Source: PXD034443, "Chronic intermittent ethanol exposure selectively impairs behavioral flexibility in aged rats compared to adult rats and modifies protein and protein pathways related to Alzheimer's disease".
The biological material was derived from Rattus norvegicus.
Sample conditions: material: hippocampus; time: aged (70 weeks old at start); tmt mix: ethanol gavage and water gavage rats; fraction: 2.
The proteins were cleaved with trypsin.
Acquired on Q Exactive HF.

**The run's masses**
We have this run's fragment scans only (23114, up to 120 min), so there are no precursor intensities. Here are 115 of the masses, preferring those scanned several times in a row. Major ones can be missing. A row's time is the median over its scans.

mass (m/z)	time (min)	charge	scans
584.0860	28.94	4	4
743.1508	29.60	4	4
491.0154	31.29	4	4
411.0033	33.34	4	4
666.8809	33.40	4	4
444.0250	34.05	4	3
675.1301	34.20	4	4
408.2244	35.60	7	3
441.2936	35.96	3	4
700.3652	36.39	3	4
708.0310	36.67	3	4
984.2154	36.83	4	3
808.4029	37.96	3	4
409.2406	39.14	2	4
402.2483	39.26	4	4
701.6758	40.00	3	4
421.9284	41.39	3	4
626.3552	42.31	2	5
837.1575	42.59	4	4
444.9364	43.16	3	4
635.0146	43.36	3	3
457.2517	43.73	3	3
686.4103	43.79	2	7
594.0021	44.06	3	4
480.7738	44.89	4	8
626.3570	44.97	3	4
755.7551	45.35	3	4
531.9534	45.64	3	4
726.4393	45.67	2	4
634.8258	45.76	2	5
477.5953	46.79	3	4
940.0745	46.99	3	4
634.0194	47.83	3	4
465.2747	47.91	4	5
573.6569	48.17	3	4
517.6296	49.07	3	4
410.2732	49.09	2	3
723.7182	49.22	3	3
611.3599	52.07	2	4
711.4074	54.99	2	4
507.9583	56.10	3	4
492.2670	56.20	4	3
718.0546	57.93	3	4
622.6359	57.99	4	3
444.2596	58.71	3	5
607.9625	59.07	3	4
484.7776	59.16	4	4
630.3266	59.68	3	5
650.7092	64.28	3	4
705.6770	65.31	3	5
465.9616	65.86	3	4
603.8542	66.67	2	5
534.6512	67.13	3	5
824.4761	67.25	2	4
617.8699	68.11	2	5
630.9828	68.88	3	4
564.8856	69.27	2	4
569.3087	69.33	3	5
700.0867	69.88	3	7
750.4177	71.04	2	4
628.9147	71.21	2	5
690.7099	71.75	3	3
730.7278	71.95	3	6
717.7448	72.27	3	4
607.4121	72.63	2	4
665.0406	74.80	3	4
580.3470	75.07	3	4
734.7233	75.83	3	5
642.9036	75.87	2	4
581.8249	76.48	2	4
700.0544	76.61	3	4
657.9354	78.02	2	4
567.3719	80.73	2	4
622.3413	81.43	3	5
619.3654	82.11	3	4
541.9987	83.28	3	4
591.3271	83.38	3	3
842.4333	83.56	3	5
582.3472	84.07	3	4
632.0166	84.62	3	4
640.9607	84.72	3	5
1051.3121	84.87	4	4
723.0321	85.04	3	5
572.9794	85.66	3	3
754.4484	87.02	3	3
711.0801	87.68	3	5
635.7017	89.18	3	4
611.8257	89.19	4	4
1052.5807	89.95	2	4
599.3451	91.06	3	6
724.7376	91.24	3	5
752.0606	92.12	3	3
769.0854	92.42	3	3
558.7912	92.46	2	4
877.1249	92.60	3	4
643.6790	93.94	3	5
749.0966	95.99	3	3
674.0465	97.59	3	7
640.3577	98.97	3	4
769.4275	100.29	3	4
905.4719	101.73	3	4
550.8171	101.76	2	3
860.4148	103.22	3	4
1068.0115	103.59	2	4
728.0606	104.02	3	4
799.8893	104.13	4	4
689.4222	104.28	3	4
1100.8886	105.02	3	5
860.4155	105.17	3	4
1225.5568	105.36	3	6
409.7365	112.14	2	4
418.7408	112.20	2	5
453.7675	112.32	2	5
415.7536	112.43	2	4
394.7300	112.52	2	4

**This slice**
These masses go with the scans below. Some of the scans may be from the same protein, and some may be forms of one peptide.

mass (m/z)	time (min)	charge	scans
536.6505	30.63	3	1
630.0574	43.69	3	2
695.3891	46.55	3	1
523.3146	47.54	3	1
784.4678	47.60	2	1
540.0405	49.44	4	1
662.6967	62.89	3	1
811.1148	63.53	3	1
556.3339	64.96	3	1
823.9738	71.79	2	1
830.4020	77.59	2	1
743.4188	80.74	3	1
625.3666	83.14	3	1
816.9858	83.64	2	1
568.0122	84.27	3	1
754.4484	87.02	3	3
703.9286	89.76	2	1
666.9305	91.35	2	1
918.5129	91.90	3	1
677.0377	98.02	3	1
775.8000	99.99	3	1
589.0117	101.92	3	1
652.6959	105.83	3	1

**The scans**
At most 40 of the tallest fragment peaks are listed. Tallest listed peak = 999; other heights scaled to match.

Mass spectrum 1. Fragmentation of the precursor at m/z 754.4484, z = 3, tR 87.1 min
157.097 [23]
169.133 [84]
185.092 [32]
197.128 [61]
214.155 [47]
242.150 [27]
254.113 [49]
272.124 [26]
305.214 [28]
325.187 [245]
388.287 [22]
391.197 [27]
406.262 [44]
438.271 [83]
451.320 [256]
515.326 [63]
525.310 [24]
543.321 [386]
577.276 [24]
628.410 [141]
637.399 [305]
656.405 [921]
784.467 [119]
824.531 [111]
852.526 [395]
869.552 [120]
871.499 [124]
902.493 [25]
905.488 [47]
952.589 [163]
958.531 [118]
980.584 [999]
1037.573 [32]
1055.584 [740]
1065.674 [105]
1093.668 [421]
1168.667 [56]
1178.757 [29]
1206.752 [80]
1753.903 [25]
Sequences that fit:
1. [+304.2071]-THLPVQLLPSSFWK[+304.2071], 99%
Protein: Sulfotransferase 1 family member D1 (Sult1d1, G3V9R3)
Labelled peaks: b6 (980.584), b3 (656.405), y6 (1055.584), b7 (1093.668), b5 (852.526), b2 (543.321), y2 (637.399), y1 (451.320), internal-PVQ (325.187), a6 (952.589), a3 (628.410), y4 (871.499), y3 (784.467), y5 (958.531), a5 (824.531), a7 (1065.674), internal-PV-CO (169.133), internal-LPVQ (438.271), b8 (1206.752), a2 (515.326), internal-PV (197.128), y7 (1168.667), internal-PSS-H2O (254.113), internal-QL-CO (214.155), b1 (406.262), internal-PS (185.092), y6-H2O (1037.573), a8 (1178.757), intact tag (305.214), internal-QL (242.150), internal-PSS (272.124), b2-H2O (525.310), internal-PS-CO (157.097)

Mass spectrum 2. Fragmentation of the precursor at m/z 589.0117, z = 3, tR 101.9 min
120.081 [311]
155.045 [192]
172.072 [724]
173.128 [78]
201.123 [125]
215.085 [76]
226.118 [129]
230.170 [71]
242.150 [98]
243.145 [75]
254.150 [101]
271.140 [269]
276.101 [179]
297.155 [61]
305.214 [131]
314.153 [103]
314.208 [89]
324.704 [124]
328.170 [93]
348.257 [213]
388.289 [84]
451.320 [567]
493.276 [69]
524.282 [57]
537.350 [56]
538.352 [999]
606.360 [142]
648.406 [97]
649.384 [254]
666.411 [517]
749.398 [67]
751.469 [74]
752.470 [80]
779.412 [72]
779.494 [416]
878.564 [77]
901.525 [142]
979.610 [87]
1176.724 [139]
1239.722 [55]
Sequences that fit:
1. GNVASLIMTVLQSK[+304.2071], 99%
Protein: Plexin-A4 (Plxna4, D3ZES7)
Labelled peaks: y2 (538.352), b2 (172.072), y1 (451.320), y3 (666.411), y4 (779.494), b3 (271.140), y3-NH3 (649.384), b2-NH3 (155.045), intact tag (305.214), internal-SL (201.123), y3-H2O^2 (324.704), internal-LQ (242.150), y3-H2O (648.406), internal-SLI (314.208), y6 (979.610), internal-SL-CO (173.128), y5 (878.564), a3 (243.145), b6-H2O (524.282)

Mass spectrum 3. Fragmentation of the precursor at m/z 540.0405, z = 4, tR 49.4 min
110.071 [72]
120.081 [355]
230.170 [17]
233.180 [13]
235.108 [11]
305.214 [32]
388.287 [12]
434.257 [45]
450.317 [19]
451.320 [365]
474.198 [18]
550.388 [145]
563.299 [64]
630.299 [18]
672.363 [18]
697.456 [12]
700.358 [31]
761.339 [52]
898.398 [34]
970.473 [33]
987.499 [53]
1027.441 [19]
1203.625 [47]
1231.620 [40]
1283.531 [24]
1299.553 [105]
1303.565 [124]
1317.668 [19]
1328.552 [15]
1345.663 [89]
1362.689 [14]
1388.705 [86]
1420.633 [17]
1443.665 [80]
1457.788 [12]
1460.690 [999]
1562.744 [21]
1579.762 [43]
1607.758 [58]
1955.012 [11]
Sequences that fit:
1. [+304.2071]-EEHMRPFNDFVK[+304.2071], 99%
Protein: Neurofibromin (Nf1, P97526)
Labelled peaks: b9 (1460.690), y1 (451.320), F immonium (120.081), y2 (550.388), b8 (1345.663), b9-NH3 (1443.665), H immonium (110.071), b2 (563.299), b10 (1607.758), b5 (987.499), a7 (1203.625), b1 (434.257), a10 (1579.762), b7 (1231.620), b5-NH3 (970.473), intact tag (305.214), b3 (700.358), a8 (1317.668), a3 (672.363), internal-PFND (474.198), y3 (697.456), y9 (1457.788)

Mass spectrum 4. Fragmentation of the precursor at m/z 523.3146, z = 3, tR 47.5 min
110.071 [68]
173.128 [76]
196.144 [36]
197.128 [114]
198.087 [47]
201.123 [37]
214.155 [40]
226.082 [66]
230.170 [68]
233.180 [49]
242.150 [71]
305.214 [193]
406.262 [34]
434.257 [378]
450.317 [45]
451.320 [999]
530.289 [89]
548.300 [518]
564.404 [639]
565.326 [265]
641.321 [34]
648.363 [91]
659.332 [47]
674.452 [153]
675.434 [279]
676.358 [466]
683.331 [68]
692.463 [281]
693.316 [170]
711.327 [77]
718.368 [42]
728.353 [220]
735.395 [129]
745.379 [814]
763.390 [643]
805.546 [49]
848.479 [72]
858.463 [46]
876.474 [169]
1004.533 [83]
Sequences that fit:
1. [+304.2071]-ENQSLQIK[+304.2071], 99%
Protein: Early endosome antigen 1 (Eea1, A0A8I6AIN6)
Labelled peaks: y1 (451.320), b4-H2O (745.379), b4 (763.390), y2 (564.404), b2 (548.300), b3 (676.358), b1 (434.257), y3 (692.463), y3-NH3 (675.434), intact tag (305.214), b5 (876.474), y3-H2O (674.452), a4 (735.395), a3 (648.363), b2-H2O (530.289), b6 (1004.533), internal-SL-CO (173.128), a5 (848.479), internal-LQ (242.150), y4 (805.546), b3-NH3 (659.332), b5-H2O (858.463), internal-LQ-CO (214.155), internal-SL (201.123), a1 (406.262)

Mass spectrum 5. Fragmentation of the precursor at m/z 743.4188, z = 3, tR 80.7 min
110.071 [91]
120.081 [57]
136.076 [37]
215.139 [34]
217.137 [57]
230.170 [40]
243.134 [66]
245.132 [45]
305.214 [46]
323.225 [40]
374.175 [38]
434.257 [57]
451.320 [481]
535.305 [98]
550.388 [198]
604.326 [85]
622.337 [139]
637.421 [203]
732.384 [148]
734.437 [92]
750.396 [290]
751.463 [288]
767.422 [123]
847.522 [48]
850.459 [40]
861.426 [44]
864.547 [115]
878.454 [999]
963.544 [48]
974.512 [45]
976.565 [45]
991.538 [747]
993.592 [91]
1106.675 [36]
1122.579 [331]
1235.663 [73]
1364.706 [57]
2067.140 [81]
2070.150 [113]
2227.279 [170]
Sequences that fit:
1. [+304.2071]-ETSQQLMIELNSVK[+304.2071], 99%
Protein: Early endosome antigen 1 (Eea1, A0A8I6AIN6)
Labelled peaks: b5 (878.454), b6 (991.538), y1 (451.320), b7 (1122.579), b4 (750.396), y4 (751.463), y3 (637.421), y2 (550.388), b4-H2O (732.384), b3 (622.337), y5 (864.547), b2 (535.305), y4-NH3 (734.437), y6 (993.592), b3-H2O (604.326), b8 (1235.663), internal-IE (243.134), b1 (434.257), b9 (1364.706), internal-LM-CO (217.137), a6 (963.544), y5-NH3 (847.522), intact tag (305.214), internal-LM (245.132), b6-NH3 (974.512), y6-NH3 (976.565), b5-NH3 (861.426), a5 (850.459), internal-MIE (374.175), y7 (1106.675), internal-IE-CO (215.139)

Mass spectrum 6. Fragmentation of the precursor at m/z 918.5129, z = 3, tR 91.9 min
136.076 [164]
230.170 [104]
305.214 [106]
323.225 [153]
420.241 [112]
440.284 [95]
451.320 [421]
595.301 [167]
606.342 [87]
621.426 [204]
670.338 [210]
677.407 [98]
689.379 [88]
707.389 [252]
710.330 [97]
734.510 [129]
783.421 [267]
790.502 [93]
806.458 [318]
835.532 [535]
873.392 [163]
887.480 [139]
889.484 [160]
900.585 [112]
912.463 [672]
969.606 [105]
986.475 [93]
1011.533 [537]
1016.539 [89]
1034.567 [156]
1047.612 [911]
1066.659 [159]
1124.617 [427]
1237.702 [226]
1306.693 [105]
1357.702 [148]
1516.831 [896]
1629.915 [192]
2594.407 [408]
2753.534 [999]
Sequences that fit:
1. [+304.2071]-DSYIEVLLPLGSDPDLRDK[+304.2071], 99%
Protein: Acyl-CoA thioesterase 9 (Acot9, F7ETS0)
Labelled peaks: p (2753.534), y6 (1047.612), y11 (1516.831), b5 (912.463), b6 (1011.533), y4 (835.532), b7 (1124.617), y1 (451.320), y12-H2O^2 (806.458), b4 (783.421), b8 (1237.702), b3 (670.338), y12 (1629.915), Y immonium (136.076), b1 (420.241), intact tag (305.214), y9 (1306.693)

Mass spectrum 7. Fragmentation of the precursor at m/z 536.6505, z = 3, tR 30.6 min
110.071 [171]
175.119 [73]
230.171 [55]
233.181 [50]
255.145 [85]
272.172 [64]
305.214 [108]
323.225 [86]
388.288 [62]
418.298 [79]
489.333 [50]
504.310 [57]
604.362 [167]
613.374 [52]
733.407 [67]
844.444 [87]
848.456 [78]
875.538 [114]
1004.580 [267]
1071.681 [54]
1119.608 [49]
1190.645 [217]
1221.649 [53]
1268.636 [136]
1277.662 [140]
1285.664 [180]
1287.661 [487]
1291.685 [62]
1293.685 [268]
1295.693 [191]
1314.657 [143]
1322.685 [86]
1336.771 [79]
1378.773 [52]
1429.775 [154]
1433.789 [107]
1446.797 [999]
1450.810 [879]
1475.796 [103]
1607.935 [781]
Sequences that fit:
1. [+304.2071]-IADENGK[+304.2071]PR, 99%
Protein: Dystroglycan 1 (Dag1, F1M8K0)
Labelled peaks: p (1607.935), y6 (1004.580), y8 (1190.645), b3 (604.362), y5 (875.538), intact tag (305.214), y2-NH3 (255.145), b7 (1336.771), b1 (418.298), y1 (175.119), b4 (733.407), y2 (272.172), b2 (489.333), y7 (1119.608)

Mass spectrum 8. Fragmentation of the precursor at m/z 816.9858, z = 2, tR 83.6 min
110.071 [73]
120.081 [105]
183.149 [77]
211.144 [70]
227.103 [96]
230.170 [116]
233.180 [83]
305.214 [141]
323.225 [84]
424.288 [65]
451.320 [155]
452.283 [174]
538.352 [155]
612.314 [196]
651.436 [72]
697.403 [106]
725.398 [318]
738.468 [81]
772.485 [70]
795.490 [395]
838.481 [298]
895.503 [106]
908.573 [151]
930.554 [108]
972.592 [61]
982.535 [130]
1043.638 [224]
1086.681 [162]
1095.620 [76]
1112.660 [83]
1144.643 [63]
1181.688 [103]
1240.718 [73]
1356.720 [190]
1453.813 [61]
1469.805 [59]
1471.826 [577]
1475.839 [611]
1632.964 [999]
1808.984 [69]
Sequences that fit:
1. [+304.2071]-FC[+57.0215]LIGSLSK[+304.2071], 99%
Protein: Neuropilin and tolloid-like protein 1 (Neto1, D4AAD6)
Labelled peaks: p (1632.964), y5 (795.490), b3 (725.398), b4 (838.481), b2 (612.314), b1 (452.283), y1 (451.320), y2 (538.352), y6 (908.573), intact tag (305.214), b6 (982.535), a3 (697.403), b5 (895.503), F immonium (120.081), y8 (1181.688), y4 (738.468), b7 (1095.620), y3 (651.436), a1 (424.288)

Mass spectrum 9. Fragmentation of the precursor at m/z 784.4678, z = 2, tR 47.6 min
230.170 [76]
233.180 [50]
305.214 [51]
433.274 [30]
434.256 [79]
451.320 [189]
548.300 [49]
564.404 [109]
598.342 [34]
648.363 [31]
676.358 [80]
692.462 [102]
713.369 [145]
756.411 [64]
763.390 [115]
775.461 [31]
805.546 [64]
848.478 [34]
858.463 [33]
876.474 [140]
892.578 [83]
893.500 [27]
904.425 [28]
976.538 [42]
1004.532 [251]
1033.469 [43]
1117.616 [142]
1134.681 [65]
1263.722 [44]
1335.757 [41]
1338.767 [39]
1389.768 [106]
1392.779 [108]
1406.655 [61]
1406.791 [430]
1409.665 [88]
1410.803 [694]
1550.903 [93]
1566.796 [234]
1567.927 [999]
Same neutral mass as scan 4, at another charge and at about the same time. Recurring here: that scan's b3, b4, b5, b6, y1, y2, y3 and y4.
Sequences that fit:
1. [+304.2071]-ENQSLQIK[+304.2071], 99%
Protein: Early endosome antigen 1 (Eea1, A0A8I6AIN6)
Labelled peaks: p (1567.927), b6 (1004.532), y1 (451.320), b7 (1117.616), b5 (876.474), b4 (763.390), y2 (564.404), y3 (692.462), y5 (892.578), b3 (676.358), b1 (434.256), y7 (1134.681), y4 (805.546), intact tag (305.214), b2 (548.300), a6 (976.538), a5 (848.478), b5-H2O (858.463), a3 (648.363), p-H2O^2 (775.461)

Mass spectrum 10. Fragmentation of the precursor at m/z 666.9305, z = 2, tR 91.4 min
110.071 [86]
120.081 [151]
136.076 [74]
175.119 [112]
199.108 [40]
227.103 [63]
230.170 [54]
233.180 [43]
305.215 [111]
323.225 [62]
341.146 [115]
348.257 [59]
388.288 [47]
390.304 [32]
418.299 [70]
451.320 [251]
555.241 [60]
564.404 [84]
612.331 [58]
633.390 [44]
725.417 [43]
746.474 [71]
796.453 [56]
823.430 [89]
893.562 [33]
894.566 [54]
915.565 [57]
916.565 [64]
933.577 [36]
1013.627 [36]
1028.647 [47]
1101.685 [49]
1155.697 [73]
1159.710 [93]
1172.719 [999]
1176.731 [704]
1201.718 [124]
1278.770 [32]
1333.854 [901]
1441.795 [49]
Sequences that fit:
1. [+304.2071]-IQSLVSILR, 90%
Protein: Chloride channel protein (Clcn6, A6IU39)
Labelled peaks: y1 (175.119), intact tag (305.215), b4 (746.474), b1 (418.299), y8+i (916.565), y8 (915.565), b3 (633.390), a1 (390.304)

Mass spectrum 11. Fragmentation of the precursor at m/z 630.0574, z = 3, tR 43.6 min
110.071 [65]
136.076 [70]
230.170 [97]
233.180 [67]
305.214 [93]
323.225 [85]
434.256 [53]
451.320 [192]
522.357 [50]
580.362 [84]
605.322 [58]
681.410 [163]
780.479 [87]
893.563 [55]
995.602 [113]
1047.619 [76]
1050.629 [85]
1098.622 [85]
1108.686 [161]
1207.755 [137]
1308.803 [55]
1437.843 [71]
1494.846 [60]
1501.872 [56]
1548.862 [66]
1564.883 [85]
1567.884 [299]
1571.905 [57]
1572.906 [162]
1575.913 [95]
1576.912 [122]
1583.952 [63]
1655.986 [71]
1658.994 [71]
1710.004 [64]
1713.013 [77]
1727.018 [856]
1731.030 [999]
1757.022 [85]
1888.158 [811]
Sequences that fit:
1. [+304.2071]-EK[+304.2071]ELVTEK[+304.2071], 99%
Protein: Early endosome antigen 1 (Eea1, A0A8I6AIN6)
Labelled peaks: p (1888.158), y1 (451.320), y3 (681.410), b4 (1108.686), b5 (1207.755), b3 (995.602), intact tag (305.214), y4 (780.479), y2 (580.362), b7 (1437.843), y5 (893.563), b6 (1308.803), b1 (434.256)

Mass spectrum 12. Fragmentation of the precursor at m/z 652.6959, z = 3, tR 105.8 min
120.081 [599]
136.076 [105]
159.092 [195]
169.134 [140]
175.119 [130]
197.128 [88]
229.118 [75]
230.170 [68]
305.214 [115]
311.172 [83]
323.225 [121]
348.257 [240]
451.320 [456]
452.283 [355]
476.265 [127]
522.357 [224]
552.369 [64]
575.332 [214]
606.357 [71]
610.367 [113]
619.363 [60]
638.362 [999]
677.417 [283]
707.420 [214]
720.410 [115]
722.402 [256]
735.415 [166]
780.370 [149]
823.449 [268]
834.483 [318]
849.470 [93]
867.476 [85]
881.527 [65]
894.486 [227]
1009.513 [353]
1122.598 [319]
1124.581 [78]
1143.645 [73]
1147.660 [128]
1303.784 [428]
Sequences that fit:
1. [+304.2071]-FWPVLDATFVMVAR, 99%
Protein: Acyl-CoA thioesterase 9 (Acot9, F7ETS0)
Labelled peaks: b2 (638.362), F immonium (120.081), b1 (452.283), y9 (1009.513), y10 (1122.598), b4 (834.483), y7 (823.449), y6 (722.402), y8 (894.486), y5 (575.332), a3 (707.420), W immonium (159.092), b3 (735.415), internal-PV-CO (169.134), y1 (175.119), y4 (476.265), intact tag (305.214), a2 (610.367), internal-PV (197.128), internal-LD (229.118)

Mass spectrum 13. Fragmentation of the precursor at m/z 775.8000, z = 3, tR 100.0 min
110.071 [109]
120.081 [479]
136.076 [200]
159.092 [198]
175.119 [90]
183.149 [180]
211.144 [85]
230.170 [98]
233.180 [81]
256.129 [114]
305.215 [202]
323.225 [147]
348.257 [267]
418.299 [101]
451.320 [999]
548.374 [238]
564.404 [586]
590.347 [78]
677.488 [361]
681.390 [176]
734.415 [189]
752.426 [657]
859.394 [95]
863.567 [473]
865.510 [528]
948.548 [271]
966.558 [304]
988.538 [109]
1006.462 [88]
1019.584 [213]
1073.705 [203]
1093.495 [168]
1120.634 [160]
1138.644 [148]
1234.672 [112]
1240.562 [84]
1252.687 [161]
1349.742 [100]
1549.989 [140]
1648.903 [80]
Sequences that fit:
1. [+304.2071]-AGFTAITATNPIWLIK[+304.2071], 99%
Protein: Solute carrier family 25 member 36 (Slc25a36, D4ACN9)
Labelled peaks: y1 (451.320), b5 (752.426), y2 (564.404), b6 (865.510), F immonium (120.081), y4 (863.567), y3 (677.488), b7 (966.558), b7-H2O (948.548), a1 (348.257), b8-H2O (1019.584), y6 (1073.705), intact tag (305.215), W immonium (159.092), b5-H2O (734.415), internal-PI-CO (183.149), b4 (681.390), b10 (1252.687), b9-H2O (1120.634), b9 (1138.644), b10-H2O (1234.672), b11 (1349.742), internal-PI (211.144), b13 (1648.903)

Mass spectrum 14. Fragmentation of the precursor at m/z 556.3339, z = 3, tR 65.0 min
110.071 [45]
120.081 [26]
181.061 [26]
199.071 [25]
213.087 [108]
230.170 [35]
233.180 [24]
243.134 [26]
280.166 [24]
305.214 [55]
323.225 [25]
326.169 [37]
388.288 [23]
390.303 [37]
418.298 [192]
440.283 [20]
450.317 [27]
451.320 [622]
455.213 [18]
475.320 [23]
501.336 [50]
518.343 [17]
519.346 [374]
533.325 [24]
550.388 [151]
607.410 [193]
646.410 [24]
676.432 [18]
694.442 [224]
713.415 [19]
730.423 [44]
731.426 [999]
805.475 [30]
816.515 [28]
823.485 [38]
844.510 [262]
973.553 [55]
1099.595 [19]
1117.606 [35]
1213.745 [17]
Sequences that fit:
1. [+304.2071]-ITPDLESGVK[+304.2071], 99%
Protein: Plexin-A4 (Plxna4, D3ZES7)
Labelled peaks: b4 (731.426), y1 (451.320), b2 (519.346), b5 (844.510), y4 (694.442), y3 (607.410), b1 (418.298), y2 (550.388), internal-PD (213.087), b6 (973.553), intact tag (305.214), b2-H2O (501.336), y5 (823.485), a1 (390.303), internal-PDL (326.169), b8 (1117.606), y5-H2O (805.475), a5 (816.515), internal-LE (243.134), b8-H2O (1099.595), b4-H2O (713.415), internal-PDLE (455.213), y4-H2O (676.432)

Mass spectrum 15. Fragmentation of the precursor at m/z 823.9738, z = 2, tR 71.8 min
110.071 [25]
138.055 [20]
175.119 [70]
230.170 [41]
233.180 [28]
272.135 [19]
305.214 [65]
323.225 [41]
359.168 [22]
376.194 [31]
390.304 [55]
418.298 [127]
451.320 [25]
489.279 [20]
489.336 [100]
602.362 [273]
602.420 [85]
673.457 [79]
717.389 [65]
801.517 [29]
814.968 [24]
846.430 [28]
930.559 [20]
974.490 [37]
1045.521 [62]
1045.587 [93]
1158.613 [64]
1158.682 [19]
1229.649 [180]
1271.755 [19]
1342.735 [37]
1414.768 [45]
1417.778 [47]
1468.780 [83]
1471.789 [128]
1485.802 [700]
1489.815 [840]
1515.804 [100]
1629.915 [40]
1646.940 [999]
Sequences that fit:
1. [+304.2071]-LALAQEDLISNR, 99%
Protein: Early endosome antigen 1 (Eea1, A0A8I6AIN6)
Labelled peaks: p (1646.940), y5 (602.362), y11 (1229.649), b1 (418.298), b2 (489.336), b7 (1045.587), b3 (602.420), b4 (673.457), y1 (175.119), intact tag (305.214), y6 (717.389), y10 (1158.613), y9 (1045.521), a1 (390.304), y8 (974.490), y3 (376.194), b5 (801.517), y7 (846.430), p-H2O^2 (814.968), y3-NH3 (359.168), b6 (930.559), y4 (489.279), y2-NH3 (272.135), b9 (1271.755)

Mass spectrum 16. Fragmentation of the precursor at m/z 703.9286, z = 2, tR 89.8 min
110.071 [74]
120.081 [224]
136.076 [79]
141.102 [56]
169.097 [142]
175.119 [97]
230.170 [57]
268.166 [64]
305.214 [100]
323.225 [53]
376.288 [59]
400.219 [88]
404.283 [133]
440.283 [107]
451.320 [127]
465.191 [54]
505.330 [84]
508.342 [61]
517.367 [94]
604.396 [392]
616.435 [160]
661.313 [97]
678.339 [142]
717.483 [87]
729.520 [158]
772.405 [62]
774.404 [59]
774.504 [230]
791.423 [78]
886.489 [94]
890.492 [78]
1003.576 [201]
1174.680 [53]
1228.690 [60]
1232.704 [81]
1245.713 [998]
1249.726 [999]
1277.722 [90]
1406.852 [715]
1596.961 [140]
Sequences that fit:
1. [+304.2071]-VLVIPVC[+57.0215]FR, 99%
Protein: Leucine rich repeats and calponin homology domain containing 1 (Lrch1, F7FCE7)
Labelled peaks: p (1406.852), F immonium (120.081), y8 (1003.576), b3 (616.435), b4 (729.520), y5 (678.339), b1 (404.283), intact tag (305.214), y1 (175.119), y5-NH3 (661.313), b2 (517.367), y6 (791.423), y7 (890.492), a1 (376.288), y6-NH3 (774.404), y3-NH3 (465.191)

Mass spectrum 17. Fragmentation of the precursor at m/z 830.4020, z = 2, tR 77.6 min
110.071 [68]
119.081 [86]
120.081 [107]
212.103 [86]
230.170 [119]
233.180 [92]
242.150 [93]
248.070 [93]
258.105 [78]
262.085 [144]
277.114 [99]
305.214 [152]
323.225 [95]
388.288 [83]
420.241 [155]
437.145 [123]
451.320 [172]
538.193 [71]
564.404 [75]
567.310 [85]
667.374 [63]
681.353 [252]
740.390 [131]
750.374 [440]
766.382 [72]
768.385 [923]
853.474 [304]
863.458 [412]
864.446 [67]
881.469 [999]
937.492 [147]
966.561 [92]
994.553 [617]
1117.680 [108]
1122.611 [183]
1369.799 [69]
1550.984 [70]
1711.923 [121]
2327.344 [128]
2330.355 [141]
Sequences that fit:
1. [+304.2071]-DFNSIIQTC[+57.0215]SGN, 99%
Protein: Syntaxin-12 (Stx12, G3V7P1)
Labelled peaks: b5 (881.469), b4 (768.385), b6 (994.553), b4-H2O (750.374), b5-H2O (863.458), a5 (853.474), b3 (681.353), b7 (1122.611), b1 (420.241), intact tag (305.214), internal-TC[+57.0215] (262.085), a4 (740.390), y4 (437.145), F immonium (120.081), y3 (277.114), internal-IQ (242.150), internal-C[+57.0215]S (248.070), a6 (966.561), b2 (567.310), y5 (538.193), b5-NH3 (864.446)

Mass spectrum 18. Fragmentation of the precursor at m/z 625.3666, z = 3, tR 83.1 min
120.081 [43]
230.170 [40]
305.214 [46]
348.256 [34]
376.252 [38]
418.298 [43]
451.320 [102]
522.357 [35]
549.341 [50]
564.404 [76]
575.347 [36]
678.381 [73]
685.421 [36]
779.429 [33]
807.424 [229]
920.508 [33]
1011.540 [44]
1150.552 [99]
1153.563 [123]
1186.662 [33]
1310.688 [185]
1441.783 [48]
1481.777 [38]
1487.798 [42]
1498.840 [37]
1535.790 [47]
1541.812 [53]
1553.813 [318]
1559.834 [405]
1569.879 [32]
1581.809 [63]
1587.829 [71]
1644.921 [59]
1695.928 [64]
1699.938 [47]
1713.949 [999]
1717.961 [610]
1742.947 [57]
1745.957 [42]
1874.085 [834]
Sequences that fit:
1. [+304.2071]-AAQLATEIADIK[+304.2071] and a sodium ion in place of a proton (+21.982 Da), position not fixed by the fragments, 40%
Protein: Early endosome antigen 1 (Eea1, A0A8I6AIN6), if the peptide is right
Labelled peaks: p (1874.085), b10 (1310.688), y1 (451.320), y2 (564.404), intact tag (305.214), b7 (1011.540), b1 (376.252), y11 (1498.840), b3 (575.347), a1 (348.256), y8 (1186.662)

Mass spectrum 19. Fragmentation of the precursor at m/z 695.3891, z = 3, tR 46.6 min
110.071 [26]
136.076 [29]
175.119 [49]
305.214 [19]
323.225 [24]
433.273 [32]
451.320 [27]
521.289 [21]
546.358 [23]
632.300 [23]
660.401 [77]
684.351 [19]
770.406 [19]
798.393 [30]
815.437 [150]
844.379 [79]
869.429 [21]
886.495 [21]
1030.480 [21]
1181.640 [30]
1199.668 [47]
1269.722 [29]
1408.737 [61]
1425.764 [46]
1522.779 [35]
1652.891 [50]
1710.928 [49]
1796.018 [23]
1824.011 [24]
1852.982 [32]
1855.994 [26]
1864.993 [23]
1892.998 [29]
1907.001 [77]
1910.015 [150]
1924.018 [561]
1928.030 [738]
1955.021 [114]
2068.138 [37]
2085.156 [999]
Sequences that fit:
1. [+304.2071]-QLNPENIRPAGTGGLSR, 90%
Protein: ATP-dependent RNA helicase DHX30 (Dhx30, Q5BJS0)
Labelled peaks: y9 (815.437), b3 (660.401), b13 (1652.891), y1 (175.119), b1 (433.273), y12-NH3 (1181.640), b16-NH3 (1892.998), b8 (1269.722), b2 (546.358), b5 (886.495), intact tag (305.214)

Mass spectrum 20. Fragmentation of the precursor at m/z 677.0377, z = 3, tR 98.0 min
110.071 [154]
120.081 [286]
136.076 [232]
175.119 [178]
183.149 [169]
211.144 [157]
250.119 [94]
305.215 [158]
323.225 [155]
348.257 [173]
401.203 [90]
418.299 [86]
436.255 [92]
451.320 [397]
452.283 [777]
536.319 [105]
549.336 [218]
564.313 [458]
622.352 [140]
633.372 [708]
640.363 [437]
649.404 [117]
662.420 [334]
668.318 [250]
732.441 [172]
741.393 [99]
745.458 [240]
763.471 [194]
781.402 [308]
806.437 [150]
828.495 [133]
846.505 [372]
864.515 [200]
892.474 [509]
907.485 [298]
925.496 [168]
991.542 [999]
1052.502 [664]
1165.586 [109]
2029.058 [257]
Sequences that fit:
1. [+304.2071]-FPITTIC[+57.0215]C[+57.0215]VPTLFR, 99%
Protein: Acyl-coenzyme A synthetase ACSM5, mitochondrial (Acsm5, Q6AYT9)
Labelled peaks: b1 (452.283), y5 (633.372), y8 (1052.502), y7 (892.474), b5-H2O (846.505), b3 (662.420), F immonium (120.081), b4-H2O (745.458), b2 (549.336), b5 (864.515), b4 (763.471), y1 (175.119), y6 (732.441), internal-PI-CO (183.149), intact tag (305.215), internal-PI (211.144), y9 (1165.586), y4 (536.319)

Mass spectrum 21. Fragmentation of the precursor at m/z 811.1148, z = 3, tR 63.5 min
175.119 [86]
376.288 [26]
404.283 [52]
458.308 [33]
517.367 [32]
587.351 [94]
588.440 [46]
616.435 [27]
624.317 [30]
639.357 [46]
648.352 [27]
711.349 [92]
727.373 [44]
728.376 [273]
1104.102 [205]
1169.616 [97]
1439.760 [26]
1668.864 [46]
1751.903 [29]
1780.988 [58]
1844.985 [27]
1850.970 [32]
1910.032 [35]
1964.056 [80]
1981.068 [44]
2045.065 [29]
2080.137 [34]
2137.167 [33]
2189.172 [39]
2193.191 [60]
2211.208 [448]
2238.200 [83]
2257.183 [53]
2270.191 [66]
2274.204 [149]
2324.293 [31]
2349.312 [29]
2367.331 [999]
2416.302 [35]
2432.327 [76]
Sequences that fit:
1. [+304.2071]-VLVM[+15.9949]GATNRPQELDEAVLR, 99%
Protein: Spastin (Spast, A0A0G2K590)
Labelled peaks: y10 (1169.616), y5 (587.351), y1 (175.119), y18-CH4SO (1964.056), b14-CH4SO (1780.988), b1 (404.283), a3 (588.440), y15 (1668.864), b16-CH4SO (1981.068), b15-CH4SO (1910.032), b17-CH4SO (2080.137), y4 (458.308), y17-CH4SO (1850.970), b2 (517.367), b16 (2045.065), y16-CH4SO (1751.903), b3 (616.435), b14 (1844.985), y12 (1439.760), a1 (376.288)

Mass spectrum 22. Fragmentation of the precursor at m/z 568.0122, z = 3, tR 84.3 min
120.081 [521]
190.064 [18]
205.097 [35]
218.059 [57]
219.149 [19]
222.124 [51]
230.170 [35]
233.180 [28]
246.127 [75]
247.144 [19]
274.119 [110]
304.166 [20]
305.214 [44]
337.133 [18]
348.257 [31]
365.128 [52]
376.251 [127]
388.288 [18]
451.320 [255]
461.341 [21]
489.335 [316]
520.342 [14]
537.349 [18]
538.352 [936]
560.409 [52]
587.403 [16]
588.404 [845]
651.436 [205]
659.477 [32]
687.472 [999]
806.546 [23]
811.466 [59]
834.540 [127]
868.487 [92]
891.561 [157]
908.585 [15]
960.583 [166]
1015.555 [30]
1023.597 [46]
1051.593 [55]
Sequences that fit:
1. [+304.2071]-ALVVFGC[+57.0215]ISK[+304.2071], 99%
Protein: Neurofibromin (Nf1, P97526)
Labelled peaks: b4 (687.472), y2 (538.352), b3 (588.404), F immonium (120.081), b2 (489.335), y1 (451.320), y3 (651.436), b6 (891.561), b1 (376.251), b5 (834.540), y5 (868.487), y4 (811.466), internal-GC[+57.0215] (218.059), b7 (1051.593), a3 (560.409), internal-FGC[+57.0215] (365.128), a7 (1023.597), intact tag (305.214), internal-FG (205.097), a4 (659.477), a1 (348.257), y6 (1015.555), a5 (806.546), a2 (461.341), internal-VFG (304.166), internal-VF (247.144), internal-VF-CO (219.149), internal-GC[+57.0215]-CO (190.064), y2-H2O (520.342)

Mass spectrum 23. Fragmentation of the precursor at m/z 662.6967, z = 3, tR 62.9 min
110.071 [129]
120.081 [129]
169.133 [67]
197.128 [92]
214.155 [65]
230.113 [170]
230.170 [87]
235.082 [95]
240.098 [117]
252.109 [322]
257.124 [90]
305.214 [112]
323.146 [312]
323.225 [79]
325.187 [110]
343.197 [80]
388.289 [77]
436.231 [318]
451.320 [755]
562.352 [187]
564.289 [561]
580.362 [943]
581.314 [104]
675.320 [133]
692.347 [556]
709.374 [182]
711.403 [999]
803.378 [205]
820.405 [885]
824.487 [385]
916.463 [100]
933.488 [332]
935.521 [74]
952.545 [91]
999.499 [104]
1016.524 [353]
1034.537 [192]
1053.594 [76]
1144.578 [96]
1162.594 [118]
Sequences that fit:
1. NHALQQQLTQLMEK[+304.2071], 99%
Protein: Early endosome antigen 1 (Eea1, A0A8I6AIN6)
Labelled peaks: y3 (711.403), y2 (580.362), b7 (820.405), y1 (451.320), b5 (564.289), b6 (692.347), y4 (824.487), b9-H2O (1016.524), b8 (933.488), b2 (252.109), b4 (436.231), b3 (323.146), b7-NH3 (803.378), b9 (1034.537), y2-H2O (562.352), internal-TQ (230.113), b6-NH3 (675.320), H immonium (110.071), b10 (1162.594), intact tag (305.214), internal-QLT-H2O (325.187), b8-NH3 (916.463), b10-H2O (1144.578), b2-NH3 (235.082), y5 (952.545), internal-QQ (257.124), internal-QLT (343.197), y6 (1053.594), y5-NH3 (935.521)

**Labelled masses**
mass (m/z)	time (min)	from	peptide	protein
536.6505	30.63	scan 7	[+304.2071]-IADENGK[+304.2071]PR	Dag1
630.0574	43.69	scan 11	[+304.2071]-EK[+304.2071]ELVTEK[+304.2071]	Eea1
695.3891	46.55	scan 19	[+304.2071]-QLNPENIRPAGTGGLSR	Dhx30
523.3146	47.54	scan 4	[+304.2071]-ENQSLQIK[+304.2071]	Eea1
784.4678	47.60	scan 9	[+304.2071]-ENQSLQIK[+304.2071]	Eea1
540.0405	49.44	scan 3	[+304.2071]-EEHMRPFNDFVK[+304.2071]	Nf1
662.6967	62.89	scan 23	NHALQQQLTQLMEK[+304.2071]	Eea1
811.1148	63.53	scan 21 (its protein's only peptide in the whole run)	[+304.2071]-VLVM[+15.9949]GATNRPQELDEAVLR	Spast (rests on one peptide)
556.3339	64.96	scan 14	[+304.2071]-ITPDLESGVK[+304.2071]	Plxna4
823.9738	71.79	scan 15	[+304.2071]-LALAQEDLISNR	Eea1
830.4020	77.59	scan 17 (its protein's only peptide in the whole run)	[+304.2071]-DFNSIIQTC[+57.0215]SGN	Stx12 (rests on one peptide)
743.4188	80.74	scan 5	[+304.2071]-ETSQQLMIELNSVK[+304.2071]	Eea1
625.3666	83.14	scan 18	[+304.2071]-AAQLATEIADIK[+304.2071] + a sodium ion in place of a proton (+21.982 Da) (site open) (only a guess)	Eea1, if the peptide is right
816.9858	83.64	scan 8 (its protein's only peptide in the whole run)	[+304.2071]-FC[+57.0215]LIGSLSK[+304.2071]	Neto1 (rests on one peptide)
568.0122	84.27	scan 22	[+304.2071]-ALVVFGC[+57.0215]ISK[+304.2071]	Nf1
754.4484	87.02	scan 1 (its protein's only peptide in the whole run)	[+304.2071]-THLPVQLLPSSFWK[+304.2071]	Sult1d1 (rests on one peptide)
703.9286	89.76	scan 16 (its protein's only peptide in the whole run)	[+304.2071]-VLVIPVC[+57.0215]FR	Lrch1 (rests on one peptide)
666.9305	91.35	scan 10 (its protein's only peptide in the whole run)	[+304.2071]-IQSLVSILR	Clcn6 (rests on one peptide)
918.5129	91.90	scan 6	[+304.2071]-DSYIEVLLPLGSDPDLRDK[+304.2071]	Acot9
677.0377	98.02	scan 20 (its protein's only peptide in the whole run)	[+304.2071]-FPITTIC[+57.0215]C[+57.0215]VPTLFR	Acsm5 (rests on one peptide)
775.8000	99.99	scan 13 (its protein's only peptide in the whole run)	[+304.2071]-AGFTAITATNPIWLIK[+304.2071]	Slc25a36 (rests on one peptide)
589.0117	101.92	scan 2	GNVASLIMTVLQSK[+304.2071]	Plxna4
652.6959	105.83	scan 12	[+304.2071]-FWPVLDATFVMVAR	Acot9

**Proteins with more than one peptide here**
- Scans 2 and 14: 2 peptides of Plexin-A4 (Plxna4, D3ZES7). These scans cover residues 1383-1396 and 1640-1649 of its 1893 residues.
- Scans 3 and 22: 2 peptides of Neurofibromin (Nf1, P97526). These scans cover residues 1439-1450 and 2229-2238 of its 2820 residues.
- Scans 4, 5, 9, 11, 15 and 23: 5 peptides of Early endosome antigen 1 (Eea1, A0A8I6AIN6). These scans cover residues 717-730, 1071-1084, 1203-1214, 1263-1270 and 1480-1487 of its 1558 residues. Scan 18 may belong here too.
- Scans 6 and 12: 2 peptides of Acyl-CoA thioesterase 9 (Acot9, F7ETS0). These scans cover residues 84-102 and 199-212 of its 445 residues.